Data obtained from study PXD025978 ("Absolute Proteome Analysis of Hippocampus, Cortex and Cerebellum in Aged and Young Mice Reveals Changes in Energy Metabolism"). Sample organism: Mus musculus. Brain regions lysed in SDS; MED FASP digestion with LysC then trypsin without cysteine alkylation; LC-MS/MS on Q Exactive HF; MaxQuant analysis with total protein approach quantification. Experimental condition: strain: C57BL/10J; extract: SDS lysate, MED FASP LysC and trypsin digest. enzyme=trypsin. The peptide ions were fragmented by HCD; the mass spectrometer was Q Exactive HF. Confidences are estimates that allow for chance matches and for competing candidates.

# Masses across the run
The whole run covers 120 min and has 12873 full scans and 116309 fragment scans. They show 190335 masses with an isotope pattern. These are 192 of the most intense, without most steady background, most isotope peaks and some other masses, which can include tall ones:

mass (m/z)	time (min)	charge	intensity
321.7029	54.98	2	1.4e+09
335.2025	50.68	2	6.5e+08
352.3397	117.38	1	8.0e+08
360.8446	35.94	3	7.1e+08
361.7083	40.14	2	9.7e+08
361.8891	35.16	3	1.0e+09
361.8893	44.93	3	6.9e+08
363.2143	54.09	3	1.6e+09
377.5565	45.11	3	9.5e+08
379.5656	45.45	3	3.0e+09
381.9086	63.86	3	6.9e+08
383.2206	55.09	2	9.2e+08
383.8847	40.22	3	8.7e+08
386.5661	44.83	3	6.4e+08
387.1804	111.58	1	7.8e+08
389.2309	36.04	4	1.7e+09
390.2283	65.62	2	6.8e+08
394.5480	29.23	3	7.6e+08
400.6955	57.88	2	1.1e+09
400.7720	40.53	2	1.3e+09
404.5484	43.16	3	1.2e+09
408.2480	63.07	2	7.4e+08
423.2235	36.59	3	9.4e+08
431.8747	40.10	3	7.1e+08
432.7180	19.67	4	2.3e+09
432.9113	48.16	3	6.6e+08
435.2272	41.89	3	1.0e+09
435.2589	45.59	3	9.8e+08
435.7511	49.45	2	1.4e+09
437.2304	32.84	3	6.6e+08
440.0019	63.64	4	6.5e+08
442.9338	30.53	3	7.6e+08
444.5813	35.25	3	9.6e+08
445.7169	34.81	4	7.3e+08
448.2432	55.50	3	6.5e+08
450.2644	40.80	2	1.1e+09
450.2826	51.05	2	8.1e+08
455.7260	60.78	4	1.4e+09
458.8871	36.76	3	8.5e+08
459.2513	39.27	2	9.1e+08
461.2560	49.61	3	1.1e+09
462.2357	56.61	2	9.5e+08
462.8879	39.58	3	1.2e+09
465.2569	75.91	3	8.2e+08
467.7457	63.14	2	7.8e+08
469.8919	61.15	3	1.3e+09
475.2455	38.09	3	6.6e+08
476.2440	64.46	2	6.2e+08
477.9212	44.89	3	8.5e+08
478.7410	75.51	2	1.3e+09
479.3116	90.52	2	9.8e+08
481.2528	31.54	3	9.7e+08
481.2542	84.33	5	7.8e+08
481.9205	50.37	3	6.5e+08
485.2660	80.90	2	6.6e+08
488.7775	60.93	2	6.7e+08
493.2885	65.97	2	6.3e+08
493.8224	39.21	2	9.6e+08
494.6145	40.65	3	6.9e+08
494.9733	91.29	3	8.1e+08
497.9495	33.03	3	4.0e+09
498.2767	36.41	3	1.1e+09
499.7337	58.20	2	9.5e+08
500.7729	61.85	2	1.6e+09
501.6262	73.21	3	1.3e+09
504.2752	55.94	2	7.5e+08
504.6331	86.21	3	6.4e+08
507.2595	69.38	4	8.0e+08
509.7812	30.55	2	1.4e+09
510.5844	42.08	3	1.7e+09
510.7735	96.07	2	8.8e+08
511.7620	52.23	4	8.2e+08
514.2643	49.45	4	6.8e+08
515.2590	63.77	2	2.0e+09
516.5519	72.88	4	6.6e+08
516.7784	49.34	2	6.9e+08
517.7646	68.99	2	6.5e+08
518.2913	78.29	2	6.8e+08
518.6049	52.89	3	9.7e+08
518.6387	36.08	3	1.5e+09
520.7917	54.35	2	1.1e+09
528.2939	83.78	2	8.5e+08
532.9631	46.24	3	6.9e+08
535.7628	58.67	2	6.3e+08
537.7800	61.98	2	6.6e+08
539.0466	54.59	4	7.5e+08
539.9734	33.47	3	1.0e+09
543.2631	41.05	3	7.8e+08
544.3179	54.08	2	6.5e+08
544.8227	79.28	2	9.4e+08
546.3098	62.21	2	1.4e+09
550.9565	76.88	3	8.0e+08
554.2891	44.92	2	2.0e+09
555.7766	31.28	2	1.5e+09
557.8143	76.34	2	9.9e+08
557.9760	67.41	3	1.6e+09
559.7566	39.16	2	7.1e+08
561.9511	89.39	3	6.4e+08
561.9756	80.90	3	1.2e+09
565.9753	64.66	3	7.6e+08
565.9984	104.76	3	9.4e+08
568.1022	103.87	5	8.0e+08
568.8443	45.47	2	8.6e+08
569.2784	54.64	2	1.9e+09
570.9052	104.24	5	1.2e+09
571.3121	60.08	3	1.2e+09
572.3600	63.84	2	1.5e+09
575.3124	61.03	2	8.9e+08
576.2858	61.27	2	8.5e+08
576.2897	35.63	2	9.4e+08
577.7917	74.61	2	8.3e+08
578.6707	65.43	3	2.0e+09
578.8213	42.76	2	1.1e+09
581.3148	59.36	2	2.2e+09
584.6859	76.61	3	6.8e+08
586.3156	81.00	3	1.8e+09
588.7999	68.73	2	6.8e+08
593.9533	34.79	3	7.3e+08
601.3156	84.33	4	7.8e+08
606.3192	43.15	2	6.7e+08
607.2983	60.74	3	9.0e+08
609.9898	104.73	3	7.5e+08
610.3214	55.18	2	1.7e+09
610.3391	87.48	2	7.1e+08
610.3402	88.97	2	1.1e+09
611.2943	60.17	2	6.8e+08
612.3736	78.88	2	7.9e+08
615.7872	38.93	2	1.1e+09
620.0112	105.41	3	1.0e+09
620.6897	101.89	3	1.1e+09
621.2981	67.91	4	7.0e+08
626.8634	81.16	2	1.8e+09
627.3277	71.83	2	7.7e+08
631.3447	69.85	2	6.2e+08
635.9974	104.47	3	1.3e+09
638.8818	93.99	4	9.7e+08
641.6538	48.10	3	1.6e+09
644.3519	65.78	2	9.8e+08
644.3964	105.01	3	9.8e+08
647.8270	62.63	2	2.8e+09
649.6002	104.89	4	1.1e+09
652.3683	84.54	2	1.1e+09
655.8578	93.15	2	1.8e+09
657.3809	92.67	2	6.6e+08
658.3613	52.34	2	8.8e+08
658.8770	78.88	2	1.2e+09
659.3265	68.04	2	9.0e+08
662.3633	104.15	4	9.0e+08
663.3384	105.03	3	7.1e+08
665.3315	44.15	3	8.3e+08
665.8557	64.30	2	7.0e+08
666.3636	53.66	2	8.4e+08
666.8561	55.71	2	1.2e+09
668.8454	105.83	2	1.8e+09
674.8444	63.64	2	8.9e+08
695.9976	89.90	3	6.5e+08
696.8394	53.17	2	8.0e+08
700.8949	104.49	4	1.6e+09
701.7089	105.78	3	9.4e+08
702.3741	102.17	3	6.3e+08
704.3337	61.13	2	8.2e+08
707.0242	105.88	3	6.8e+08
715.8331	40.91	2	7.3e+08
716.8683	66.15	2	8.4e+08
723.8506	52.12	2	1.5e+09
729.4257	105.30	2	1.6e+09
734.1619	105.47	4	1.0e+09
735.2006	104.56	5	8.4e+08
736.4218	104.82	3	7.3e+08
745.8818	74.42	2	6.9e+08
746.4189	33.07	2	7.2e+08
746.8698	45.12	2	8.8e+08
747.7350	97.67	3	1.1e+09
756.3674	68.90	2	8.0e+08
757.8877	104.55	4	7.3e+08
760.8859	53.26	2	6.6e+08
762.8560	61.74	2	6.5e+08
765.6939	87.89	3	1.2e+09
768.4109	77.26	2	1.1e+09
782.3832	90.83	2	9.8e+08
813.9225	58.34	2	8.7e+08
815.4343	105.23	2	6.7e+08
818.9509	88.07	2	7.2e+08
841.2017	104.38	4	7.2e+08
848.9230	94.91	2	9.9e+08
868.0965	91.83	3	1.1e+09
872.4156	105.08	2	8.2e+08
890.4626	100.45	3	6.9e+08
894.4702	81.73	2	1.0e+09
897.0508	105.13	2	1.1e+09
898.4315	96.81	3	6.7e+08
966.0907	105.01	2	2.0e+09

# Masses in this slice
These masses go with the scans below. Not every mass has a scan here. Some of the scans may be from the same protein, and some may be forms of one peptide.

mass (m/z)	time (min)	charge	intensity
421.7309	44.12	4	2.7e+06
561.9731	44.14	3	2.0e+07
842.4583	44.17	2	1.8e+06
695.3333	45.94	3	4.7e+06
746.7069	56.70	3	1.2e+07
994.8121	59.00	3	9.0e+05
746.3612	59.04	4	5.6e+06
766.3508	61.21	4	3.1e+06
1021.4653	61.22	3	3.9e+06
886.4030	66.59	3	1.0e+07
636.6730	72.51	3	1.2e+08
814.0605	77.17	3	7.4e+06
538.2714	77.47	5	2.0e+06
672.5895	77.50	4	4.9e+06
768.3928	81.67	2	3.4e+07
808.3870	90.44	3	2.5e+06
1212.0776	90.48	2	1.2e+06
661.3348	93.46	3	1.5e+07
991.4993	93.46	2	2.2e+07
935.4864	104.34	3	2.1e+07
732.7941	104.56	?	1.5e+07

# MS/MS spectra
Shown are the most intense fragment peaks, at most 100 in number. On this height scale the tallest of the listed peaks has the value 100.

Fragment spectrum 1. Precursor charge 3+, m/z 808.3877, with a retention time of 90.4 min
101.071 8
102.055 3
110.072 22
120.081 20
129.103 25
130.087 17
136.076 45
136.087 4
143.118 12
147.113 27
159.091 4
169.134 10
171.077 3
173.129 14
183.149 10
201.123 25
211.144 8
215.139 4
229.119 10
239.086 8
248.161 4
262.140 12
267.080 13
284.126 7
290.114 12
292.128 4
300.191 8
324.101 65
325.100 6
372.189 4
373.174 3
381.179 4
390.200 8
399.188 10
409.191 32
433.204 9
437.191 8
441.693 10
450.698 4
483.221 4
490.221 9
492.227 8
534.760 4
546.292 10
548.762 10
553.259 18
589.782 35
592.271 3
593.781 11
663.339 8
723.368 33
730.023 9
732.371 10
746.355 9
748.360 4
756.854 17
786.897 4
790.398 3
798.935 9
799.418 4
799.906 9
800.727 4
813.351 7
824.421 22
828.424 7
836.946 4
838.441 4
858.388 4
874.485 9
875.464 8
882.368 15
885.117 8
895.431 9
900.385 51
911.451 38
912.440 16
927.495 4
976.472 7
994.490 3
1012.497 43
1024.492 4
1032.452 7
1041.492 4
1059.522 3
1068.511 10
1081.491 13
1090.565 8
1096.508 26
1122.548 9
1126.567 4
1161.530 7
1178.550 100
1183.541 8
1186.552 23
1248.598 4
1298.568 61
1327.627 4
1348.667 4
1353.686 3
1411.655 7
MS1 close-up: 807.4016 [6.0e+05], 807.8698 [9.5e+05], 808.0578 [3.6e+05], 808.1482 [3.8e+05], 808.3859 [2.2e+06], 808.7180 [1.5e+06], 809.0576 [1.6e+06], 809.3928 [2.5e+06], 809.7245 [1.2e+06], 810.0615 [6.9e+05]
Fragment annotation: 147.113 [y1] | 262.140 [y2] | 390.200 [y3] | 553.259 [y4] | 723.368 [y6] | 824.421 [y7] | 911.451 [y8] | 1012.497 [y9] | 1327.627 [y12] | 813.351 [b7] | 900.385 [b8] | 450.698 [b8^2] | 1096.508 [b10] | 548.762 [b10^2] | 1183.541 [b11] | 592.271 [b11^2] | 1298.568 [b12] | 1411.655 [b13] | 756.854 [b14^2] | 129.103 [y1-18] | 130.087 [y1-17] | 372.189 [y3-18] | 373.174 [y3-17] | 994.490 [y9-18] | 882.368 [b8-18] | 441.693 [b8-18^2] | 490.221 [b9-18^2] | 1068.511 [a10] | 201.123 [internal-DL-28] | 215.139 [internal-LT] | 229.119 [internal-DL] | 292.128 [internal-YQ] | 399.188 [internal-PVSD] | 101.071 [immonium Q] | 102.055 [immonium E] | 120.081 [immonium F] | 136.076 [immonium Y]
Leading candidate: [-17.0265]-QGFPDRESPVSDLTSTGLYQDK
Match confidence: 0.99
Protein: Microtubule-associated protein 1B (Map1b, P14873)

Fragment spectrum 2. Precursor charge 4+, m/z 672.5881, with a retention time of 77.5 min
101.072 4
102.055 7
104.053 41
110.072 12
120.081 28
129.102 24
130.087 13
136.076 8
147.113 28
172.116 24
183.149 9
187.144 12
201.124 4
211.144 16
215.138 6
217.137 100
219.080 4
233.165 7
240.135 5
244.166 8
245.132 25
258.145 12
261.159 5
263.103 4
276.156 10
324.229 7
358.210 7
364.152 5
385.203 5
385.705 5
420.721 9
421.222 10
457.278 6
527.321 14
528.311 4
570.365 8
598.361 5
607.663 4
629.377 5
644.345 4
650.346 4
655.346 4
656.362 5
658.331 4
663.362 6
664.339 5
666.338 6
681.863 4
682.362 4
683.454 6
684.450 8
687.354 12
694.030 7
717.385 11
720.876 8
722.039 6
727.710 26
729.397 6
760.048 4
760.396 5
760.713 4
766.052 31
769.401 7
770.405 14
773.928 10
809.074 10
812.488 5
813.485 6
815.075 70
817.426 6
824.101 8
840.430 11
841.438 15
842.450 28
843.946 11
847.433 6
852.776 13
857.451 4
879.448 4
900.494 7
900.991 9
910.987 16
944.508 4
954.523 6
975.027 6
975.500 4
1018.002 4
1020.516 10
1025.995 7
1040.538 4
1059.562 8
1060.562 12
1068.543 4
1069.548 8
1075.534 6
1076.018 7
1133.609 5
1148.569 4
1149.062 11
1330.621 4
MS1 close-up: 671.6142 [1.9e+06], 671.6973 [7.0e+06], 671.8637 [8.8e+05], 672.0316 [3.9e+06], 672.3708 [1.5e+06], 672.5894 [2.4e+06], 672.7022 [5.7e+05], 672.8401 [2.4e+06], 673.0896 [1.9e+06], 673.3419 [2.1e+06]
Fragment annotation: 147.113 [y1] | 276.156 [y2] | 681.863 [y12^2] | 717.385 [y13^2] | 773.928 [y14^2] | 842.450 [y15^2] | 910.987 [y16^2] | 607.663 [y16^3] | 975.027 [y17^2] | 1040.538 [y18^2] | 694.030 [y18^3] | 727.710 [y19^3] | 1148.569 [y20^2] | 766.052 [y20^3] | 815.075 [y21^3] | 852.776 [y22^3] | 245.132 [b2] | 129.102 [y1-18] | 130.087 [y1-17] | 258.145 [y2-18] | 217.137 [a2] | 187.144 [internal-LT-28] | 215.138 [internal-LT] | 233.165 [internal-LF-28] | 261.159 [internal-LF] | 263.103 [internal-FD] | 364.152 [internal-FDT] | 101.072 [immonium Q] | 102.055 [immonium E] | 104.053 [immonium M] | 110.072 [immonium H] | 120.081 [immonium F] | 682.362 [y12^2 isotope]
Leading candidate: MLFDTMQHHLALNRDLTTSSVEK
Match confidence: 0.99
Protein: Microtubule-associated protein 1B (Map1b, P14873)

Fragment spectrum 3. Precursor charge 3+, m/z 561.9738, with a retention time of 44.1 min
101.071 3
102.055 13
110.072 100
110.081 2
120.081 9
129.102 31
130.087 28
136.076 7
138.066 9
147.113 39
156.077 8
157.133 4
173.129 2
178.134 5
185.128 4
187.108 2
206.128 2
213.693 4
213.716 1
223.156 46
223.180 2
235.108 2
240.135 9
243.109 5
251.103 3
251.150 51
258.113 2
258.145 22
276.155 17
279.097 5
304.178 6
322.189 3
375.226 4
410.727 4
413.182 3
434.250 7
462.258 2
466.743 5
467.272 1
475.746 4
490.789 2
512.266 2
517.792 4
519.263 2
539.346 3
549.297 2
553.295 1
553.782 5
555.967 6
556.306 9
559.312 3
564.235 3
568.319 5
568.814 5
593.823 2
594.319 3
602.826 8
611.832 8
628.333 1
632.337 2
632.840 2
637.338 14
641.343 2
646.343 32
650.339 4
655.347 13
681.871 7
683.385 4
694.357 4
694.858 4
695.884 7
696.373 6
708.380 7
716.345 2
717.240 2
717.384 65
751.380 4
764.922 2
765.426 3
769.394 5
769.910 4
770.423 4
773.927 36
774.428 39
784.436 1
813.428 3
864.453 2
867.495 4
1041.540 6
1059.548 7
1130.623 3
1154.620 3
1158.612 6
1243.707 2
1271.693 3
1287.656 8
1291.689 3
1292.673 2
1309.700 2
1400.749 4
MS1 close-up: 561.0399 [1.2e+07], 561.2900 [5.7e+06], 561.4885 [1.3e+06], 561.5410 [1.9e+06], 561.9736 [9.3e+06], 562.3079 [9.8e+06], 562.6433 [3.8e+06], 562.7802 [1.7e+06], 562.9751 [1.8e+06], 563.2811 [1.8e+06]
Relative to scan 2, the neutral mass is about 1003.42 Da lighter. Shared peaks include scan 2's y1, y2, y12^2, y13^2 and y14^2.
Fragment annotation: 147.113 [y1] | 276.155 [y2] | 375.226 [y3] | 462.258 [y4] | 549.297 [y5] | 650.339 [y6] | 751.380 [y7] | 681.871 [y12^2] | 717.384 [y13^2] | 773.927 [y14^2] | 251.150 [b2] | 322.189 [b3] | 410.727 [b7^2] | 467.272 [b8^2] | 517.792 [b9^2] | 568.319 [b10^2] | 611.832 [b11^2] | 1309.700 [b12] | 655.347 [b12^2] | 769.394 [b14^2] | 129.102 [y1-18] | 130.087 [y1-17] | 258.145 [y2-18] | 632.337 [y6-18] | 708.380 [y13-18^2] | 764.922 [y14-18^2] | 765.426 [y14-17^2] | 304.178 [b3-18] | 559.312 [b10-18^2] | 602.826 [b11-18^2] | 1291.689 [b12-18] | 1292.673 [b12-17] | 646.343 [b12-18^2] | 695.884 [b13-18^2] | 696.373 [b13-17^2] | 223.156 [a2] | 555.967 [prec-18^3] | 556.306 [prec-17^3] | 157.133 [internal-LA-28] | 185.128 [internal-LA] | 187.108 [internal-SV] | 102.055 [immonium E] | 110.072 [immonium H] | 774.428 [y14^2 isotope]
Leading candidate: HLALNRDLTTSSVEK
Match confidence: 0.99
Protein: Microtubule-associated protein 1B (Map1b, P14873)

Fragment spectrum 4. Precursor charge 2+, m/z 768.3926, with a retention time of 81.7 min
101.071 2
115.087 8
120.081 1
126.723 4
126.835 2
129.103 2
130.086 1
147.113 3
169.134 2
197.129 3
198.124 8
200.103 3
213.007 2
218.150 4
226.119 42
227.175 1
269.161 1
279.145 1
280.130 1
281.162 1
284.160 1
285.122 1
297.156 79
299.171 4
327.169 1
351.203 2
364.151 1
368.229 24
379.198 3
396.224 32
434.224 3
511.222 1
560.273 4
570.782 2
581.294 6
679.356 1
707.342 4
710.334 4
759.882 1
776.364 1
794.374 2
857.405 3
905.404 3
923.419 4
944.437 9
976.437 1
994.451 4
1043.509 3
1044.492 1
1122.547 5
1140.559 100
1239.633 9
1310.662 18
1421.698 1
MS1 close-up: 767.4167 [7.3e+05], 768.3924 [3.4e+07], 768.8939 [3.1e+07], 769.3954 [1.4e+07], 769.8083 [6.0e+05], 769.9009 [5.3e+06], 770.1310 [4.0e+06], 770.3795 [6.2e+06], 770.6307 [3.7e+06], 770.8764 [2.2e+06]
Fragment annotation: 147.113 [y1] | 218.150 [y2] | 434.224 [y4] | 581.294 [y5] | 710.334 [y6] | 857.405 [y7] | 944.437 [y8] | 1043.509 [y9] | 1140.559 [y10] | 570.782 [y10^2] | 1239.633 [y11] | 1310.662 [y12] | 226.119 [b2] | 297.156 [b3] | 396.224 [b4] | 129.103 [y1-18] | 130.086 [y1-17] | 1122.547 [y10-18] | 1421.698 [y13-17] | 279.145 [b3-18] | 280.130 [b3-17] | 379.198 [b4-17] | 198.124 [a2] | 269.161 [a3] | 368.229 [a4] | 759.882 [prec-17^2] | 169.134 [internal-VP-28] | 197.129 [internal-VP] | 200.103 [internal-QA] | 284.160 [internal-PVS] | 299.171 [internal-QAV] | 364.151 [internal-SFE] | 511.222 [internal-SFEF] | 560.273 [internal-PVSFE] | 707.342 [internal-PVSFEF] | 101.071 [immonium Q] | 120.081 [immonium F]
Leading candidate: PQAVPVSFEFSEAK
Match confidence: 0.99
Protein: Microtubule-associated protein 1B (Map1b, P14873)

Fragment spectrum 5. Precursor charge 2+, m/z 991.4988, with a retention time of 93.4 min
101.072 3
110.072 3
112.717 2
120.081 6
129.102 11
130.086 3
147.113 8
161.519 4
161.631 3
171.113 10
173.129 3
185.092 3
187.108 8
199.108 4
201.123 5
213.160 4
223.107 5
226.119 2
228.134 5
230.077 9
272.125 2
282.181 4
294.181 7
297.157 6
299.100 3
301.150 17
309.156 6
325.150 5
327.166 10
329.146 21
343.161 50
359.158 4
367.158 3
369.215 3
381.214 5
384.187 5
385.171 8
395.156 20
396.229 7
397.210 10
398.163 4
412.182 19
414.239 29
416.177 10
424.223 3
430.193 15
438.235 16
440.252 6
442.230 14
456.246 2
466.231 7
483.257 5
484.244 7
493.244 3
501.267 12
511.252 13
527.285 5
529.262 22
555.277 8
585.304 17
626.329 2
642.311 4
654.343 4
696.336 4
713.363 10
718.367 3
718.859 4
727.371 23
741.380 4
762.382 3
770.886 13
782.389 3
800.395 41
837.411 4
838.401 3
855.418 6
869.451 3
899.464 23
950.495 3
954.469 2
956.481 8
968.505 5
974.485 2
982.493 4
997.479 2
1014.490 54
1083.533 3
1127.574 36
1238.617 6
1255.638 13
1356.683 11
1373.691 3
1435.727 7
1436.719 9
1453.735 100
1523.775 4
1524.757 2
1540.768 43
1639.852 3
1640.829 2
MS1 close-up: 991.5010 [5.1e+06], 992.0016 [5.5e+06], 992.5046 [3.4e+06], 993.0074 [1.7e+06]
Fragment annotation: 147.113 [y1] | 294.181 [y2] | 381.214 [y3] | 438.235 [y4] | 585.304 [y5] | 713.363 [y6] | 800.395 [y7] | 899.464 [y8] | 1014.490 [y9] | 1127.574 [y10] | 1255.638 [y11] | 1356.683 [y12] | 1453.735 [y13] | 1540.768 [y14] | 770.886 [y14^2] | 171.113 [b2] | 228.134 [b3] | 343.161 [b4] | 442.230 [b5] | 529.262 [b6] | 855.418 [b9] | 968.505 [b10] | 1083.533 [b11] | 129.102 [y1-18] | 130.086 [y1-17] | 696.336 [y6-17] | 782.389 [y7-18] | 1238.617 [y11-17] | 1435.727 [y13-18] | 1436.719 [y13-17] | 718.367 [y13-18^2] | 718.859 [y13-17^2] | 325.150 [b4-18] | 424.223 [b5-18] | 511.252 [b6-18] | 837.411 [b9-18] | 838.401 [b9-17] | 950.495 [b10-18] | 501.267 [a6] | 982.493 [prec-18^2] | 185.092 [internal-SP] | 187.108 [internal-VS] | 199.108 [internal-PT] | 230.077 [internal-GGD] | 272.125 [internal-GDV] | 309.156 [internal-PTQ-18] | 327.166 [internal-PTQ] | 329.146 [internal-GGDV] | 359.158 [internal-GDVS] | 430.193 [internal-DVSQ] | 440.252 [internal-PTQI] | 456.246 [internal-QIDV] | 555.277 [internal-PTQID] | 654.343 [internal-PTQIDV] | 101.072 [immonium Q] | 120.081 [immonium F]
Leading candidate: LGGDVSPTQIDVSQFGSFK
Match confidence: 0.99
Protein: Microtubule-associated protein 1B (Map1b, P14873)

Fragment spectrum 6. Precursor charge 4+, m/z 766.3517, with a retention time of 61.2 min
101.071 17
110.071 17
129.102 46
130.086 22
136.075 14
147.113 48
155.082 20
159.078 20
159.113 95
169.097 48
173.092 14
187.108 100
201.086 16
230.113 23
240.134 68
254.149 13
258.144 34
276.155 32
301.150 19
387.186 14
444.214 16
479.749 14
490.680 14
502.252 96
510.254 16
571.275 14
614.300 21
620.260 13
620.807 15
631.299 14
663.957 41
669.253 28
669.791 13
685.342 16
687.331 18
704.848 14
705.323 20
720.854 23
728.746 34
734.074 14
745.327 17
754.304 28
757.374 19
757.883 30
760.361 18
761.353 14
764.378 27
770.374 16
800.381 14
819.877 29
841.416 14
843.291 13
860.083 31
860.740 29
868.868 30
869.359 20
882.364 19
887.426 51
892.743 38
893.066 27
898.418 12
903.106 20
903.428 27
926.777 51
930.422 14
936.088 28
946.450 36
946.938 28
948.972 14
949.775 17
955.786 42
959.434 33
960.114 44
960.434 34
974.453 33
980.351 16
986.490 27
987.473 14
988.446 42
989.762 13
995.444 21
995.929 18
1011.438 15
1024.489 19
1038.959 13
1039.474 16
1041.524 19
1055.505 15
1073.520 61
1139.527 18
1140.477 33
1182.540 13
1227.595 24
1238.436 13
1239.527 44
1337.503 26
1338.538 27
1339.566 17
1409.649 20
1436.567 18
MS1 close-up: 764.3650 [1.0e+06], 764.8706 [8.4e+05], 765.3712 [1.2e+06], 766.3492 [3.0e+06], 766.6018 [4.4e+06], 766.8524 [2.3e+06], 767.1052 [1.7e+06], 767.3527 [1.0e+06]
Fragment annotation: 147.113 [y1] | 276.155 [y2] | 502.252 [y4] | 669.253 [y5] | 843.291 [y7] | 980.351 [y8] | 490.680 [y8^2] | 1238.436 [y10] | 1337.503 [y11] | 1436.567 [y12] | 754.304 [y13^2] | 868.868 [y15^2] | 995.444 [y18^2] | 663.957 [y18^3] | 1038.959 [y19^2] | 892.743 [y25^3] | 959.434 [y27^3] | 988.446 [y28^3] | 187.108 [b2] | 258.144 [b3] | 387.186 [b4] | 444.214 [b5] | 800.381 [b8] | 887.426 [b9] | 986.490 [b10] | 1073.520 [b11] | 1227.595 [b13] | 614.300 [b13^2] | 129.102 [y1-18] | 130.086 [y1-17] | 571.275 [y5-98] | 745.327 [y7-98] | 882.364 [y8-98] | 1011.438 [y9-98] | 1140.477 [y10-98] | 1239.527 [y11-98] | 620.260 [y11-98^2] | 669.791 [y12-98^2] | 1409.649 [y13-98] | 705.323 [y13-98^2] | 819.877 [y15-98^2] | 946.450 [y18-98^2] | 169.097 [b2-18] | 240.134 [b3-18] | 1055.505 [b11-18] | 159.113 [a2] | 155.082 [internal-PG] | 159.078 [internal-SA] | 173.092 [internal-AE-28] | 201.086 [internal-AE] | 230.113 [internal-TQ] | 254.149 [internal-PGV] | 301.150 [internal-TQA] | 101.071 [immonium Q] | 110.071 [immonium H]
Leading candidate: VSAEGEARSVSPGVTQAVVEEHCAS[+79.9663]PEEK
Match confidence: 0.98
Protein: Microtubule-associated protein 1B (Map1b, P14873)

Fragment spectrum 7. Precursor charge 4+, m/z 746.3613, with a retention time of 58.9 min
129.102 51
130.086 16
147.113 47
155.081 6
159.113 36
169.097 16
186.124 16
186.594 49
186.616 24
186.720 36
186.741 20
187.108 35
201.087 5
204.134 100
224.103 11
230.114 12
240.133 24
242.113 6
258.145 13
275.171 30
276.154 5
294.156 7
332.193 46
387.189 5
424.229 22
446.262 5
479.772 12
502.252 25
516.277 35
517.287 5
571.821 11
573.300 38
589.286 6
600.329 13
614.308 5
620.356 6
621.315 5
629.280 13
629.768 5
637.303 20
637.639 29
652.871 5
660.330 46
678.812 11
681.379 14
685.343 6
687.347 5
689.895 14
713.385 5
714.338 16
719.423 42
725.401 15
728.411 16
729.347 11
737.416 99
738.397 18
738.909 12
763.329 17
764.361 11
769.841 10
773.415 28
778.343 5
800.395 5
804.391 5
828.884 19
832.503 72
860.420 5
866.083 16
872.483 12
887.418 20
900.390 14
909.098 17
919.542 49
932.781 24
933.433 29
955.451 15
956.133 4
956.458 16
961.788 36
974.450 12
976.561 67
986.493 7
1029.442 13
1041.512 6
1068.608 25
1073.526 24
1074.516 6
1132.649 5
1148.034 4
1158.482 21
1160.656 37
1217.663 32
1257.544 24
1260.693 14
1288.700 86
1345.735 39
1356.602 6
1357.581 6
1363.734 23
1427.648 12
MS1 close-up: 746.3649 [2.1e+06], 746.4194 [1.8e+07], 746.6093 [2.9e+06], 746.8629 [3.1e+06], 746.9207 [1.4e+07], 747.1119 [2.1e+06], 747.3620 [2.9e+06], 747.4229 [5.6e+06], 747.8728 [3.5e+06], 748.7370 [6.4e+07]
Relative to scan 6, the neutral mass is about 79.96 Da lighter. The peaks in common include that scan's b8, b9, b10, b11, b13^2, y1, y2 and y4. Shifted by that mass: that scan's y5 to 589.286, y7 to 763.329, y8 to 900.390, y10 to 1158.482, y11 to 1257.544.
Fragment annotation: 147.113 [y1] | 276.154 [y2] | 502.252 [y4] | 589.286 [y5] | 660.330 [y6] | 763.329 [y7] | 900.390 [y8] | 1029.442 [y9] | 1158.482 [y10] | 1257.544 [y11] | 629.280 [y11^2] | 1356.602 [y12] | 678.812 [y12^2] | 1427.648 [y13] | 714.338 [y13^2] | 828.884 [y15^2] | 955.451 [y18^2] | 637.303 [y18^3] | 866.083 [y25^3] | 909.098 [y26^3] | 932.781 [y27^3] | 961.788 [y28^3] | 187.108 [b2] | 258.145 [b3] | 387.189 [b4] | 800.395 [b8] | 887.418 [b9] | 986.493 [b10] | 1073.526 [b11] | 614.308 [b13^2] | 129.102 [y1-18] | 130.086 [y1-17] | 769.841 [y14-17^2] | 169.097 [b2-18] | 240.133 [b3-18] | 159.113 [a2] | 224.103 [internal-SPG-18] | 242.113 [internal-SPG] | 637.639 [y18^3 isotope]
Leading candidate: VSAEGEARSVSPGVTQAVVEEHCASPEEK
Match confidence: 0.99
Protein: Microtubule-associated protein 1B (Map1b, P14873)

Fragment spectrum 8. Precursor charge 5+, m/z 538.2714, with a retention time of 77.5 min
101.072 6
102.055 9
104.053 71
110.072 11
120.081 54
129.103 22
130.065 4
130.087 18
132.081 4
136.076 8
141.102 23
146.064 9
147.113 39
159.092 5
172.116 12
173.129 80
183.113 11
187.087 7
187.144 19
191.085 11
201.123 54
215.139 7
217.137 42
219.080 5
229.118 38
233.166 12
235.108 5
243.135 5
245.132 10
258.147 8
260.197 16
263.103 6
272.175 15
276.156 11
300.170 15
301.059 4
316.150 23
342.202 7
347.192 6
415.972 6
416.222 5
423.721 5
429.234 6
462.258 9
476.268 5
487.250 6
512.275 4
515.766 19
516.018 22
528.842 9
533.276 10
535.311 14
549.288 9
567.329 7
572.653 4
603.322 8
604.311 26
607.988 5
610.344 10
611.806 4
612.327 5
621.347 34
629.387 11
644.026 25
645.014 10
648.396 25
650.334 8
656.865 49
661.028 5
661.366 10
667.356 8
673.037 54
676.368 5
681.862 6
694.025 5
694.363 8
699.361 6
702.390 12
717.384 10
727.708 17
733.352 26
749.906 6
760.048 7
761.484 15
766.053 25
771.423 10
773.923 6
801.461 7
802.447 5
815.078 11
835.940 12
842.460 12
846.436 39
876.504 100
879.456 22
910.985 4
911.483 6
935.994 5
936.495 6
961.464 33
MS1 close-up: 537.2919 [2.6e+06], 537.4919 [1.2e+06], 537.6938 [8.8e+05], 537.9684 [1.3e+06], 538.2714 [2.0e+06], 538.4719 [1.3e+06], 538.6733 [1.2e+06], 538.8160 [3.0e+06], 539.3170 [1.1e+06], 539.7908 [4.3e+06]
The same neutral mass as scan 2, at another charge and at about the same time. Recurring here: scan 2's y13^2, y14^2, y15^2, y16^2, y18^3, y19^3, y20^3 and y21^3.
Fragment annotation: 147.113 [y1] | 276.156 [y2] | 462.258 [y4] | 549.288 [y5] | 650.334 [y6] | 681.862 [y12^2] | 717.384 [y13^2] | 773.923 [y14^2] | 842.460 [y15^2] | 910.985 [y16^2] | 694.025 [y18^3] | 727.708 [y19^3] | 766.053 [y20^3] | 815.078 [y21^3] | 245.132 [b2] | 129.103 [y1-18] | 130.087 [y1-17] | 258.147 [y2-18] | 217.137 [a2] | 316.150 [internal-SVE] | 101.072 [immonium Q] | 102.055 [immonium E] | 104.053 [immonium M] | 110.072 [immonium H] | 120.081 [immonium F] | 694.363 [y18^3 isotope] | 911.483 [y16^2 isotope]
Leading candidate: MLFDTMQHHLALNRDLTTSSVEK
Match confidence: 0.99
Protein: Microtubule-associated protein 1B (Map1b, P14873)

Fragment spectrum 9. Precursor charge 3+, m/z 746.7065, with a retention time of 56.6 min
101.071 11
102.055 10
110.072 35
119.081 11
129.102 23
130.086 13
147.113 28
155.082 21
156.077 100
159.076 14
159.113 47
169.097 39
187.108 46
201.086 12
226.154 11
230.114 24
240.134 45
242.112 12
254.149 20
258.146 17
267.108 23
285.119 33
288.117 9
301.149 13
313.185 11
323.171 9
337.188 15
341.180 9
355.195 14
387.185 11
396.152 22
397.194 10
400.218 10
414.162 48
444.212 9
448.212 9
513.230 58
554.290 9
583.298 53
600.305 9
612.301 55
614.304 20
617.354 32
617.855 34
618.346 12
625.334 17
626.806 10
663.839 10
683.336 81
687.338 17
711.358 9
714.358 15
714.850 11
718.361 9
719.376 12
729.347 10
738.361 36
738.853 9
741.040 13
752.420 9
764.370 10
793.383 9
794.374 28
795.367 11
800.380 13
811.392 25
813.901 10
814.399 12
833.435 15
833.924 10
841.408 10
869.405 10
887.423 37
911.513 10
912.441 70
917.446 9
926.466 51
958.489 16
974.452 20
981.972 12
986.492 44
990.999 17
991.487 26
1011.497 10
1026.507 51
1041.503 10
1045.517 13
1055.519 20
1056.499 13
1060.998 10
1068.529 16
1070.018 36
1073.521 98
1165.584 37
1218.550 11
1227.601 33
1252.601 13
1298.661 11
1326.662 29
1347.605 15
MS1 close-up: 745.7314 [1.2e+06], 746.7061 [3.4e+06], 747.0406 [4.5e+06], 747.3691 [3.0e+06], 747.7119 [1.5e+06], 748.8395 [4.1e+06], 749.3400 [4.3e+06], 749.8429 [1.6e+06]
Compared with scan 7, the neutral mass is about 744.32 Da lighter. The peaks in common include that scan's b2, b3, b4, b8, b9, b10, b11 and b13^2. Moved by the same mass: scan 7's y8 to 156.077 (y1 here), y9 to 285.119 (y2 here), y10 to 414.162 (y3 here), y11 to 513.230 (y4 here), y13 to 683.336 (y6 here).
Fragment annotation: 156.077 [y1] | 285.119 [y2] | 414.162 [y3] | 513.230 [y4] | 612.301 [y5] | 683.336 [y6] | 811.392 [y7] | 912.441 [y8] | 1011.497 [y9] | 1068.529 [y10] | 1165.584 [y11] | 583.298 [y11^2] | 1252.601 [y12] | 626.806 [y12^2] | 833.435 [y16^2] | 926.466 [y18^2] | 990.999 [y19^2] | 1026.507 [y20^2] | 1070.018 [y21^2] | 187.108 [b2] | 258.146 [b3] | 387.185 [b4] | 444.212 [b5] | 800.380 [b8] | 887.423 [b9] | 986.492 [b10] | 1073.521 [b11] | 1227.601 [b13] | 614.304 [b13^2] | 1326.662 [b14] | 663.839 [b14^2] | 714.358 [b15^2] | 813.901 [b17^2] | 267.108 [y2-18] | 396.152 [y3-18] | 793.383 [y7-18] | 794.374 [y7-17] | 397.194 [y7-18^2] | 448.212 [y8-17^2] | 711.358 [y14-17^2] | 917.446 [y18-18^2] | 981.972 [y19-18^2] | 1060.998 [y21-18^2] | 169.097 [b2-18] | 240.134 [b3-18] | 869.405 [b9-18] | 1055.519 [b11-18] | 1056.499 [b11-17] | 159.113 [a2] | 958.489 [a10] | 741.040 [prec-17^3] | 155.082 [internal-PG] | 159.076 [internal-SA] | 201.086 [internal-AE] | 230.114 [internal-TQ] | 242.112 [internal-SPG] | 254.149 [internal-PGV] | 288.117 [internal-SAE] | 301.149 [internal-TQA] | 341.180 [internal-VSPG] | 355.195 [internal-PGVT] | 400.218 [internal-VTQA] | 554.290 [internal-PGVTQA] | 101.071 [immonium Q] | 102.055 [immonium E] | 110.072 [immonium H] | 814.399 [b17^2 isotope]
Leading candidate: VSAEGEARSVSPGVTQAVVEEH
Match confidence: 0.99
Protein: Microtubule-associated protein 1B (Map1b, P14873)

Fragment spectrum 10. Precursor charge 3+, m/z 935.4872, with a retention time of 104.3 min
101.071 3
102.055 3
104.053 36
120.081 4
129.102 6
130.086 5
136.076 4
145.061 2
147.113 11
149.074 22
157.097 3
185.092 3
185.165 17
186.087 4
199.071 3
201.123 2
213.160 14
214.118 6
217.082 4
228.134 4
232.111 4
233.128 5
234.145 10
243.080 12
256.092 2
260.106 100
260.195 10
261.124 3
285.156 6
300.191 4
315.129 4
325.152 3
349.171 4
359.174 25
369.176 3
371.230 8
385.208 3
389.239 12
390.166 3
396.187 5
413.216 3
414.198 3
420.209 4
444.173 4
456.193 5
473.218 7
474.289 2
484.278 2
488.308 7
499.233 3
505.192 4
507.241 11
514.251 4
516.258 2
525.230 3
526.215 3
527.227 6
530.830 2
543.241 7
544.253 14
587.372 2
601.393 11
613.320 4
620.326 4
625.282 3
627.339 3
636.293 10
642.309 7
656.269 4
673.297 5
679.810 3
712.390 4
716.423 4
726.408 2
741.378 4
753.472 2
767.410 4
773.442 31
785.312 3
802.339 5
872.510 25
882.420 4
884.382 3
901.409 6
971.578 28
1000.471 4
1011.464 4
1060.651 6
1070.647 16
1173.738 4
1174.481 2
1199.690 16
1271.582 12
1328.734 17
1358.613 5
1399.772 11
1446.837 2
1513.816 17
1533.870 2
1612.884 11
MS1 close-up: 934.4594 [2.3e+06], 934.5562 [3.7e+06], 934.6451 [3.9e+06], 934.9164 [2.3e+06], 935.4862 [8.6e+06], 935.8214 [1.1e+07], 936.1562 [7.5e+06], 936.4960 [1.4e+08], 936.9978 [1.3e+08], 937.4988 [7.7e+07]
Fragment annotation: 147.113 [y1] | 234.145 [y2] | 349.171 [y3] | 420.209 [y4] | 507.241 [y5] | 620.326 [y6] | 882.420 [y8] | 1011.464 [y9] | 1271.582 [y11] | 636.293 [y11^2] | 1358.613 [y12] | 679.810 [y12^2] | 213.160 [b2] | 300.191 [b3] | 474.289 [b9^2] | 1060.651 [b10] | 530.830 [b10^2] | 1173.738 [b11] | 587.372 [b11^2] | 1446.837 [b14] | 1533.870 [b15] | 129.102 [y1-18] | 130.086 [y1-17] | 185.165 [a2] | 371.230 [internal-LLGS] | 390.166 [internal-PYE] | 505.192 [internal-PYED] | 102.055 [immonium E] | 120.081 [immonium F] | 136.076 [immonium Y]
Leading candidate: VLSPLRSPPLLGSESPYEDFLSADSK
Match confidence: 0.99
Protein: Microtubule-associated protein 1B (Map1b, P14873)

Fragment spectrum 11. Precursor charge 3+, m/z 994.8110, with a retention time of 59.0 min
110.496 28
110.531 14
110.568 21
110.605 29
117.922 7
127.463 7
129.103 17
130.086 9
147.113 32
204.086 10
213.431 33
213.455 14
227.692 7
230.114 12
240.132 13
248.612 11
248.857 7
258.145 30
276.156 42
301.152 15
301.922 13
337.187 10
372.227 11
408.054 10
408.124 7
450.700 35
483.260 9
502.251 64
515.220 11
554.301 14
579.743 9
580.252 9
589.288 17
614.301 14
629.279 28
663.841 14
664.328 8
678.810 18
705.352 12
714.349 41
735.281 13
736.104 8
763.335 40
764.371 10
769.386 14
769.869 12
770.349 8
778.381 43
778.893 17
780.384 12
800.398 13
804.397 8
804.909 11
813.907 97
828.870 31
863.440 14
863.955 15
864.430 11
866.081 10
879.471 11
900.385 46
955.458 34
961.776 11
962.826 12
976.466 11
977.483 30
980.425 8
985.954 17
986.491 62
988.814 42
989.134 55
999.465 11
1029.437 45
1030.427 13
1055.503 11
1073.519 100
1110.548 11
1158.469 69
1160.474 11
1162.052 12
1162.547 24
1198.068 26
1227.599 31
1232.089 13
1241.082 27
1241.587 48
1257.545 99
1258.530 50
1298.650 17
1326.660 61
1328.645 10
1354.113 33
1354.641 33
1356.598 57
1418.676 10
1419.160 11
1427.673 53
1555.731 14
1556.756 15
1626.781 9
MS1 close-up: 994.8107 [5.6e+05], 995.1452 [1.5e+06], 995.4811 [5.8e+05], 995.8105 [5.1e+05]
The same neutral mass as scan 7, at another charge and at about the same time. Recurring here: that scan's y10, y11, y11^2, y12, y12^2, y13, y15^2 and y18^2.
Fragment annotation: 147.113 [y1] | 276.156 [y2] | 502.251 [y4] | 589.288 [y5] | 763.335 [y7] | 900.385 [y8] | 450.700 [y8^2] | 1029.437 [y9] | 515.220 [y9^2] | 1158.469 [y10] | 579.743 [y10^2] | 1257.545 [y11] | 629.279 [y11^2] | 1356.598 [y12] | 678.810 [y12^2] | 1427.673 [y13] | 1555.731 [y14] | 828.870 [y15^2] | 955.458 [y18^2] | 258.145 [b3] | 800.398 [b8] | 986.491 [b10] | 1073.519 [b11] | 1227.599 [b13] | 614.301 [b13^2] | 1326.660 [b14] | 663.841 [b14^2] | 714.349 [b15^2] | 778.381 [b16^2] | 1626.781 [b17] | 813.907 [b17^2] | 863.440 [b18^2] | 977.483 [b20^2] | 1110.548 [b22^2] | 1162.052 [b23^2] | 1241.082 [b25^2] | 1354.113 [b27^2] | 1418.676 [b28^2] | 129.103 [y1-18] | 130.086 [y1-17] | 1354.641 [y26-17^2] | 240.132 [b3-18] | 1055.503 [b11-18] | 705.352 [b15-18^2] | 769.386 [b16-18^2] | 769.869 [b16-17^2] | 804.909 [b17-18^2] | 1232.089 [b25-18^2] | 988.814 [prec-18^3] | 989.134 [prec-17^3] | 230.114 [internal-TQ] | 301.152 [internal-TQA] | 483.260 [internal-PGVTQ] | 1162.547 [b23^2 isotope] | 1241.587 [b25^2 isotope]
Leading candidate: VSAEGEARSVSPGVTQAVVEEHCASPEEK
Match confidence: 0.99
Protein: Microtubule-associated protein 1B (Map1b, P14873)

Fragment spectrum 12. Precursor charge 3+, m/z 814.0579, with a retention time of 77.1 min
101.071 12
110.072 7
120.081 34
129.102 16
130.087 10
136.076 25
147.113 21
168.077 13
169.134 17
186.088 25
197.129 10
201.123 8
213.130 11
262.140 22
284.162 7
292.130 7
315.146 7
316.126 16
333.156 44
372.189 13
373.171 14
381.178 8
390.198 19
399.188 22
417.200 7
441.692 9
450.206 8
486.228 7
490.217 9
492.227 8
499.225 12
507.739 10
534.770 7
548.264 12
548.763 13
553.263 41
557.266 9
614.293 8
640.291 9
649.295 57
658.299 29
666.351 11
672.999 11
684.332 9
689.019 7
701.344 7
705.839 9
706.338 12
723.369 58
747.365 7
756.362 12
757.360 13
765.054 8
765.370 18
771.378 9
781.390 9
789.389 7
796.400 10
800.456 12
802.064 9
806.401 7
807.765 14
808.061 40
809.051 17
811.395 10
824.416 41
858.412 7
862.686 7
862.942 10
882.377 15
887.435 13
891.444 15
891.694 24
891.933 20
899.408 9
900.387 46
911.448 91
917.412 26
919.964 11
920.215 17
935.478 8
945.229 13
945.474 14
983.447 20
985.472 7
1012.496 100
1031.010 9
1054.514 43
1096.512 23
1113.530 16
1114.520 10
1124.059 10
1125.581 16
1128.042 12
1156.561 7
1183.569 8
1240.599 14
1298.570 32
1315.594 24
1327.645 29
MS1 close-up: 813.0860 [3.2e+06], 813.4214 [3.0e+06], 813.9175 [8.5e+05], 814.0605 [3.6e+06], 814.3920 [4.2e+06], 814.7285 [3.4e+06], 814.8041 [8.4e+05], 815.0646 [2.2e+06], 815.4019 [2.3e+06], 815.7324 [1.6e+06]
Relative to scan 1, this peptide measures about 17.01 Da heavier. Shared peaks include scan 1's y2, y3, y4, y6, y7, y8, y9 and y12. Shifted by that mass, divided by the ion's charge: scan 1's b8 to 917.412, b10 to 1113.530, b10^2 to 557.266, b12 to 1315.594, b14^2 to 765.370.
Fragment annotation: 147.113 [y1] | 262.140 [y2] | 390.198 [y3] | 553.263 [y4] | 666.351 [y5] | 723.369 [y6] | 824.416 [y7] | 911.448 [y8] | 1012.496 [y9] | 1125.581 [y10] | 1240.599 [y11] | 1327.645 [y12] | 1054.514 [y19^2] | 1128.042 [y20^2] | 1156.561 [y21^2] | 771.378 [y21^3] | 186.088 [b2] | 333.156 [b3] | 701.344 [b6] | 917.412 [b8] | 507.739 [b9^2] | 1113.530 [b10] | 557.266 [b10^2] | 1315.594 [b12] | 658.299 [b12^2] | 765.370 [b14^2] | 129.102 [y1-18] | 130.087 [y1-17] | 372.189 [y3-18] | 373.171 [y3-17] | 706.338 [y6-17] | 806.401 [y7-18] | 168.077 [b2-18] | 315.146 [b3-18] | 316.126 [b3-17] | 899.408 [b8-18] | 900.387 [b8-17] | 450.206 [b8-18^2] | 499.225 [b9-17^2] | 1096.512 [b10-17] | 548.264 [b10-18^2] | 1298.570 [b12-17] | 649.295 [b12-18^2] | 705.839 [b13-18^2] | 756.362 [b14-18^2] | 101.071 [a1] | 808.061 [prec-18^3] | 169.134 [internal-PV-28] | 197.129 [internal-PV] | 284.162 [internal-SPV] | 292.130 [internal-YQ] | 399.188 [internal-PVSD] | 417.200 [internal-SDLT] | 120.081 [immonium F] | 136.076 [immonium Y] | 548.763 [b10-18^2 isotope]
Leading candidate: QGFPDRESPVSDLTSTGLYQDK
Match confidence: 0.99
Protein: Microtubule-associated protein 1B (Map1b, P14873)

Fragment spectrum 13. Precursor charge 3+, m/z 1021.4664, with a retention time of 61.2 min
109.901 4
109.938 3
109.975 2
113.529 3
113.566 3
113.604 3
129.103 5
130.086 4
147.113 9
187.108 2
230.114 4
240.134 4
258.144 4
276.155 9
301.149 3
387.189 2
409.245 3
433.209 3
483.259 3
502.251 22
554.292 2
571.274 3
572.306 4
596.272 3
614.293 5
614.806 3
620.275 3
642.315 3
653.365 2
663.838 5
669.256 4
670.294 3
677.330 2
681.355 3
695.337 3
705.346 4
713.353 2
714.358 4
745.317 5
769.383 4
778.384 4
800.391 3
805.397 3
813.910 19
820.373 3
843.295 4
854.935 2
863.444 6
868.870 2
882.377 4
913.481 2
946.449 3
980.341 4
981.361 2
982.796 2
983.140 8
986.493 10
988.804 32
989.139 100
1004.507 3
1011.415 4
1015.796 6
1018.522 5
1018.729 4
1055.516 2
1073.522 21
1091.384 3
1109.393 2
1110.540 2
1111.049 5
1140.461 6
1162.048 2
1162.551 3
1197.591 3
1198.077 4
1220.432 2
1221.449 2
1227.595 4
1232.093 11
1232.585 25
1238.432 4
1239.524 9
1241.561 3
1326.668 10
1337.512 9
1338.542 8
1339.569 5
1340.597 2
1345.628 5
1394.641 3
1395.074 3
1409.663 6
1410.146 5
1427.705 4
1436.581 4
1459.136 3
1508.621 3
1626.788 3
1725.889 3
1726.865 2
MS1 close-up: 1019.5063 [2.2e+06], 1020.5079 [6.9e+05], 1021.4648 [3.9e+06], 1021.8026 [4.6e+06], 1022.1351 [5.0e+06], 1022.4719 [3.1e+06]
Same neutral mass as scan 6, in a different charge state and at about the same time. Recurring here: scan 6's y4, y5, y7, y8, y10, y11, y12 and y15^2.
Fragment annotation: 147.113 [y1] | 276.155 [y2] | 502.251 [y4] | 669.256 [y5] | 843.295 [y7] | 980.341 [y8] | 1109.393 [y9] | 1238.432 [y10] | 1337.512 [y11] | 1436.581 [y12] | 868.870 [y15^2] | 187.108 [b2] | 258.144 [b3] | 387.189 [b4] | 800.391 [b8] | 986.493 [b10] | 1073.522 [b11] | 1227.595 [b13] | 614.293 [b13^2] | 1326.668 [b14] | 663.838 [b14^2] | 1427.705 [b15] | 714.358 [b15^2] | 778.384 [b16^2] | 1626.788 [b17] | 813.910 [b17^2] | 1725.889 [b18] | 863.444 [b18^2] | 1110.540 [b22^2] | 1162.048 [b23^2] | 1197.591 [b24^2] | 129.103 [y1-18] | 130.086 [y1-17] | 571.274 [y5-98] | 642.315 [y6-98] | 745.317 [y7-98] | 882.377 [y8-98] | 1011.415 [y9-98] | 1091.384 [y9-18] | 1140.461 [y10-98] | 1220.432 [y10-18] | 1239.524 [y11-98] | 620.275 [y11-98^2] | 1409.663 [y13-98] | 946.449 [y18-98^2] | 240.134 [b3-18] | 1055.516 [b11-18] | 705.346 [b15-18^2] | 769.383 [b16-18^2] | 805.397 [b17-17^2] | 854.935 [b18-17^2] | 1232.093 [b25-98^2] | 988.804 [prec-98^3] | 1015.796 [prec-17^3] | 230.114 [internal-TQ] | 301.149 [internal-TQA] | 483.259 [internal-PGVTQ] | 554.292 [internal-PGVTQA] | 989.139 [prec-98^3 isotope] | 1111.049 [b22^2 isotope] | 1162.551 [b23^2 isotope] | 1232.585 [b25-98^2 isotope]
Leading candidate: VSAEGEARSVSPGVTQAVVEEHCAS[+79.9663]PEEK
Match confidence: 0.98
Protein: Microtubule-associated protein 1B (Map1b, P14873)

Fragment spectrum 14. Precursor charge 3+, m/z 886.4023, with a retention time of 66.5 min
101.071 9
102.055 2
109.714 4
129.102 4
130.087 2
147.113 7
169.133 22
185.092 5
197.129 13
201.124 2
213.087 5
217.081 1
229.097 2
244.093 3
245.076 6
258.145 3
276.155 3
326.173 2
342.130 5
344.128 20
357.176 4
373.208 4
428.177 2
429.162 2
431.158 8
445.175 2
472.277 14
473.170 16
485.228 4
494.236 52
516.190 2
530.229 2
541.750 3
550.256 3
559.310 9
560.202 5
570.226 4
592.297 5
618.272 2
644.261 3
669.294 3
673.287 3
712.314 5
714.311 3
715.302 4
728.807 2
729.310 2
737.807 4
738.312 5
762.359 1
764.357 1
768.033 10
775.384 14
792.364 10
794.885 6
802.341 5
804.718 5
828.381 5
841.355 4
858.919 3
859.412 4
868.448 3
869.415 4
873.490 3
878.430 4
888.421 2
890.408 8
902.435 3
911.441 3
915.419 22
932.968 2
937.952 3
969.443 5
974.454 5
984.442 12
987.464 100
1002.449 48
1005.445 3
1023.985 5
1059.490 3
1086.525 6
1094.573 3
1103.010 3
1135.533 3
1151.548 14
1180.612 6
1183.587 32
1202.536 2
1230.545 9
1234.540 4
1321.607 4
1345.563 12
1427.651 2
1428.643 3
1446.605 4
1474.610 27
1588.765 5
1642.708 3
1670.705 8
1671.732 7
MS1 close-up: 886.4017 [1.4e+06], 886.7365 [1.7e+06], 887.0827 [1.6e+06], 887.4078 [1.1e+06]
Fragment annotation: 147.113 [y1] | 276.155 [y2] | 472.277 [y4] | 559.310 [y5] | 775.384 [y7] | 890.408 [y8] | 987.464 [y9] | 494.236 [y9^2] | 1086.525 [y10] | 1183.587 [y11] | 592.297 [y11^2] | 1427.651 [y13] | 828.381 [y15^2] | 245.076 [b2] | 644.261 [b5] | 715.302 [b6] | 802.341 [b7] | 915.419 [b8] | 1002.449 [b9] | 550.256 [b10^2] | 1230.545 [b11] | 1345.563 [b12] | 673.287 [b12^2] | 1474.610 [b13] | 737.807 [b13^2] | 129.102 [y1-18] | 130.087 [y1-17] | 258.145 [y2-18] | 969.443 [y9-18] | 485.228 [y9-18^2] | 984.442 [b9-18] | 541.750 [b10-17^2] | 728.807 [b13-18^2] | 217.081 [a2] | 974.454 [a9] | 169.133 [internal-PV-28] | 185.092 [internal-SP] | 197.129 [internal-PV] | 201.124 [internal-SL] | 213.087 [internal-PD] | 244.093 [internal-EN] | 326.173 [internal-EPV] | 342.130 [internal-DEP] | 344.128 [internal-PMD] | 429.162 [internal-PDSE] | 431.158 [internal-SPMD] | 473.170 [internal-PMDE] | 570.226 [internal-PMDEP] | 669.294 [internal-PMDEPV] | 102.055 [immonium E] | 729.310 [b13-18^2 isotope] | 738.312 [b13^2 isotope]
Leading candidate: DENERASLSPMDEPVPDSESPVEK
Match confidence: 0.99
Protein: Microtubule-associated protein 1B (Map1b, P14873)

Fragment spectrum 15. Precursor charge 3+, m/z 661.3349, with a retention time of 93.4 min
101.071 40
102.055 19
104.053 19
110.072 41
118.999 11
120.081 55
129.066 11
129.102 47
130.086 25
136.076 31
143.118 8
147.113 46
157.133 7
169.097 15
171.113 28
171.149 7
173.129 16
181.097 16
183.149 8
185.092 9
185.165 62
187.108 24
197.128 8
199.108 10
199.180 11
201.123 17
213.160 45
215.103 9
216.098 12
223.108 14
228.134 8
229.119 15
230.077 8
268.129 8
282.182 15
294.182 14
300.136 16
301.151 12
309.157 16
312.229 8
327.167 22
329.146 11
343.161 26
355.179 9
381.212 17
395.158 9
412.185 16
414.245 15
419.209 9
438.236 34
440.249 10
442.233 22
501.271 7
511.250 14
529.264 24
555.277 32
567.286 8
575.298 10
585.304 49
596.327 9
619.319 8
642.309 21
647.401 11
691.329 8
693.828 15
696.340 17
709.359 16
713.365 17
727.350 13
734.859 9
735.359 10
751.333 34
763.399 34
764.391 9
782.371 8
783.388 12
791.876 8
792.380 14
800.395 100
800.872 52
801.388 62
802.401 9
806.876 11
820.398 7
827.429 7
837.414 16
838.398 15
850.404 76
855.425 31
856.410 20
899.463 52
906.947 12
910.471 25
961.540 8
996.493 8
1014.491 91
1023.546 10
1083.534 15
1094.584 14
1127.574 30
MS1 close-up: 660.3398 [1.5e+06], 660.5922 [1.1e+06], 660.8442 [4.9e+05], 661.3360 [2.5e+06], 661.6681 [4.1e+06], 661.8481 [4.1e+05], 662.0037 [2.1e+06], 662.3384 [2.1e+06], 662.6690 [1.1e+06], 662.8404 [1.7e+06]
The same neutral mass as scan 5, in a different charge state and at about the same time. The peaks in common include scan 5's y3, y4, y5, y6, y7, y8, y9 and y10.
Fragment annotation: 147.113 [y1] | 294.182 [y2] | 381.212 [y3] | 438.236 [y4] | 585.304 [y5] | 713.365 [y6] | 800.395 [y7] | 899.463 [y8] | 1014.491 [y9] | 1127.574 [y10] | 171.113 [b2] | 228.134 [b3] | 343.161 [b4] | 442.233 [b5] | 529.264 [b6] | 855.425 [b9] | 1083.534 [b11] | 129.102 [y1-18] | 130.086 [y1-17] | 567.286 [y5-18] | 696.340 [y6-17] | 619.319 [y11-18^2] | 511.250 [b6-18] | 709.359 [b8-18] | 837.414 [b9-18] | 838.398 [b9-17] | 143.118 [a2] | 501.271 [a6] | 827.429 [a9] | 169.097 [internal-VS-18] | 181.097 [internal-PT-18] | 185.092 [internal-SP] | 187.108 [internal-VS] | 199.108 [internal-PT] | 201.123 [internal-ID-28] | 215.103 [internal-DV] | 216.098 [internal-SQ] | 229.119 [internal-ID] | 230.077 [internal-GGD] | 309.157 [internal-PTQ-18] | 327.167 [internal-PTQ] | 329.146 [internal-GGDV] | 440.249 [internal-PTQI] | 555.277 [internal-PTQID] | 101.071 [immonium Q] | 120.081 [immonium F]
Leading candidate: LGGDVSPTQIDVSQFGSFK
Match confidence: 0.99
Protein: Microtubule-associated protein 1B (Map1b, P14873)

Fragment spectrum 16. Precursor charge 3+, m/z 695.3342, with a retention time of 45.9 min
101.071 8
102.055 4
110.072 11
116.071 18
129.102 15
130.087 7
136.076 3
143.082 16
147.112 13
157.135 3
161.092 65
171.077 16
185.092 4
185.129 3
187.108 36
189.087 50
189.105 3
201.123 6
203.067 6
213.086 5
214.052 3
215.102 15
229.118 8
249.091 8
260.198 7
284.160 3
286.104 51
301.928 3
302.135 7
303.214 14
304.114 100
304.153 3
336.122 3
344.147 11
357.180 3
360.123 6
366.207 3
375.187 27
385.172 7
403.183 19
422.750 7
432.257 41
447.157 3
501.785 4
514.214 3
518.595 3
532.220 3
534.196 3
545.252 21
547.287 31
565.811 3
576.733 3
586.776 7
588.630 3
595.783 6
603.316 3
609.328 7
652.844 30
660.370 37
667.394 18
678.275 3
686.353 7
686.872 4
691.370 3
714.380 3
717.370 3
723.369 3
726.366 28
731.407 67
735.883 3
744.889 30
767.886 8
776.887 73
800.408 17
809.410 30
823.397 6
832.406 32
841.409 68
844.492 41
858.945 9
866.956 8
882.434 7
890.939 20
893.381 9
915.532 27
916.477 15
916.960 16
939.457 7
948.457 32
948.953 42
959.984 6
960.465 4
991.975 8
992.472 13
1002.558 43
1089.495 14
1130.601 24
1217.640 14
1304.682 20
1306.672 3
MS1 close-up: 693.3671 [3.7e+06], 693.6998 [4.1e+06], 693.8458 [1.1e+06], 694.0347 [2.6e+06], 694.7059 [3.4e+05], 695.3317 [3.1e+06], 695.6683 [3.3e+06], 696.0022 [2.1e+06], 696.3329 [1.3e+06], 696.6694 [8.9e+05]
Fragment annotation: 147.112 [y1] | 303.214 [y2] | 432.257 [y3] | 547.287 [y4] | 660.370 [y5] | 731.407 [y6] | 366.207 [y6^2] | 844.492 [y7] | 422.750 [y7^2] | 915.532 [y8] | 1002.558 [y9] | 501.785 [y9^2] | 565.811 [y10^2] | 1217.640 [y11] | 609.328 [y11^2] | 1304.682 [y12] | 652.844 [y12^2] | 726.366 [y13^2] | 776.887 [y14^2] | 841.409 [y15^2] | 890.939 [y16^2] | 948.457 [y17^2] | 991.975 [y18^2] | 189.087 [b2] | 304.114 [b3] | 403.183 [b4] | 532.220 [b5] | 129.102 [y1-18] | 130.087 [y1-17] | 714.380 [y6-17] | 744.889 [y14-64^2] | 767.886 [y14-18^2] | 809.410 [y15-64^2] | 832.406 [y15-18^2] | 858.945 [y16-64^2] | 882.434 [y16-17^2] | 939.457 [y17-18^2] | 171.077 [b2-18] | 286.104 [b3-18] | 385.172 [b4-18] | 514.214 [b5-18] | 161.092 [a2] | 375.187 [a4] | 157.135 [internal-AL-28] | 185.129 [internal-AL] | 187.108 [internal-DV-28] | 201.123 [internal-VE-28] | 203.067 [internal-SD] | 215.102 [internal-DV] | 229.118 [internal-VE] | 249.091 [internal-TM[+15.9949]] | 302.135 [internal-SDV] | 336.122 [internal-TM[+15.9949]S] | 344.147 [internal-DVE] | 101.071 [immonium Q] | 102.055 [immonium E] | 948.953 [y17^2 isotope] | 992.472 [y18^2 isotope]
Leading candidate: TSDVETM[+15.9949]SSQSALALDERK
Match confidence: 0.99
Protein: Microtubule-associated protein 1B (Map1b, P14873)

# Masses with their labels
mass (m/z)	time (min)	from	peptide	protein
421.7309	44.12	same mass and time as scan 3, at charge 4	HLALNRDLTTSSVEK	Map1b
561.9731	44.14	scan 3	HLALNRDLTTSSVEK	Map1b
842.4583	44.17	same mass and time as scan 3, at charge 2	HLALNRDLTTSSVEK	Map1b
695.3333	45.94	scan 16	TSDVETM[+15.9949]SSQSALALDERK	Map1b
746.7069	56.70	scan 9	VSAEGEARSVSPGVTQAVVEEH	Map1b
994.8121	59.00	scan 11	VSAEGEARSVSPGVTQAVVEEHCASPEEK	Map1b
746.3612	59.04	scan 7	VSAEGEARSVSPGVTQAVVEEHCASPEEK	Map1b
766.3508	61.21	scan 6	VSAEGEARSVSPGVTQAVVEEHCAS[+79.9663]PEEK	Map1b
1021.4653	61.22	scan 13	VSAEGEARSVSPGVTQAVVEEHCAS[+79.9663]PEEK	Map1b
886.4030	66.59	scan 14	DENERASLSPMDEPVPDSESPVEK	Map1b
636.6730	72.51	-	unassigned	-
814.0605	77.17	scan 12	QGFPDRESPVSDLTSTGLYQDK	Map1b
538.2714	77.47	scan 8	MLFDTMQHHLALNRDLTTSSVEK	Map1b
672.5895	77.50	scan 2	MLFDTMQHHLALNRDLTTSSVEK	Map1b
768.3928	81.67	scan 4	PQAVPVSFEFSEAK	Map1b
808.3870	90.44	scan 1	[-17.0265]-QGFPDRESPVSDLTSTGLYQDK	Map1b
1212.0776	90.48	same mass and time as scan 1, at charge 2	[-17.0265]-QGFPDRESPVSDLTSTGLYQDK	Map1b
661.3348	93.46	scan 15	LGGDVSPTQIDVSQFGSFK	Map1b
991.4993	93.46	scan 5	LGGDVSPTQIDVSQFGSFK	Map1b
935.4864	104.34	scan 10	VLSPLRSPPLLGSESPYEDFLSADSK	Map1b
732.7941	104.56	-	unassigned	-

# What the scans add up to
- Scans 1, 2, 3, 4, 5, 6, 7, 8, 9, 10, 11, 12, 13, 14, 15 and 16: 10 peptides of Microtubule-associated protein 1B (Map1b, P14873). These scans cover residues 1283-1311, 1351-1414, 1431-1452, 1473-1510 and 1832-1854 of its 2464 residues.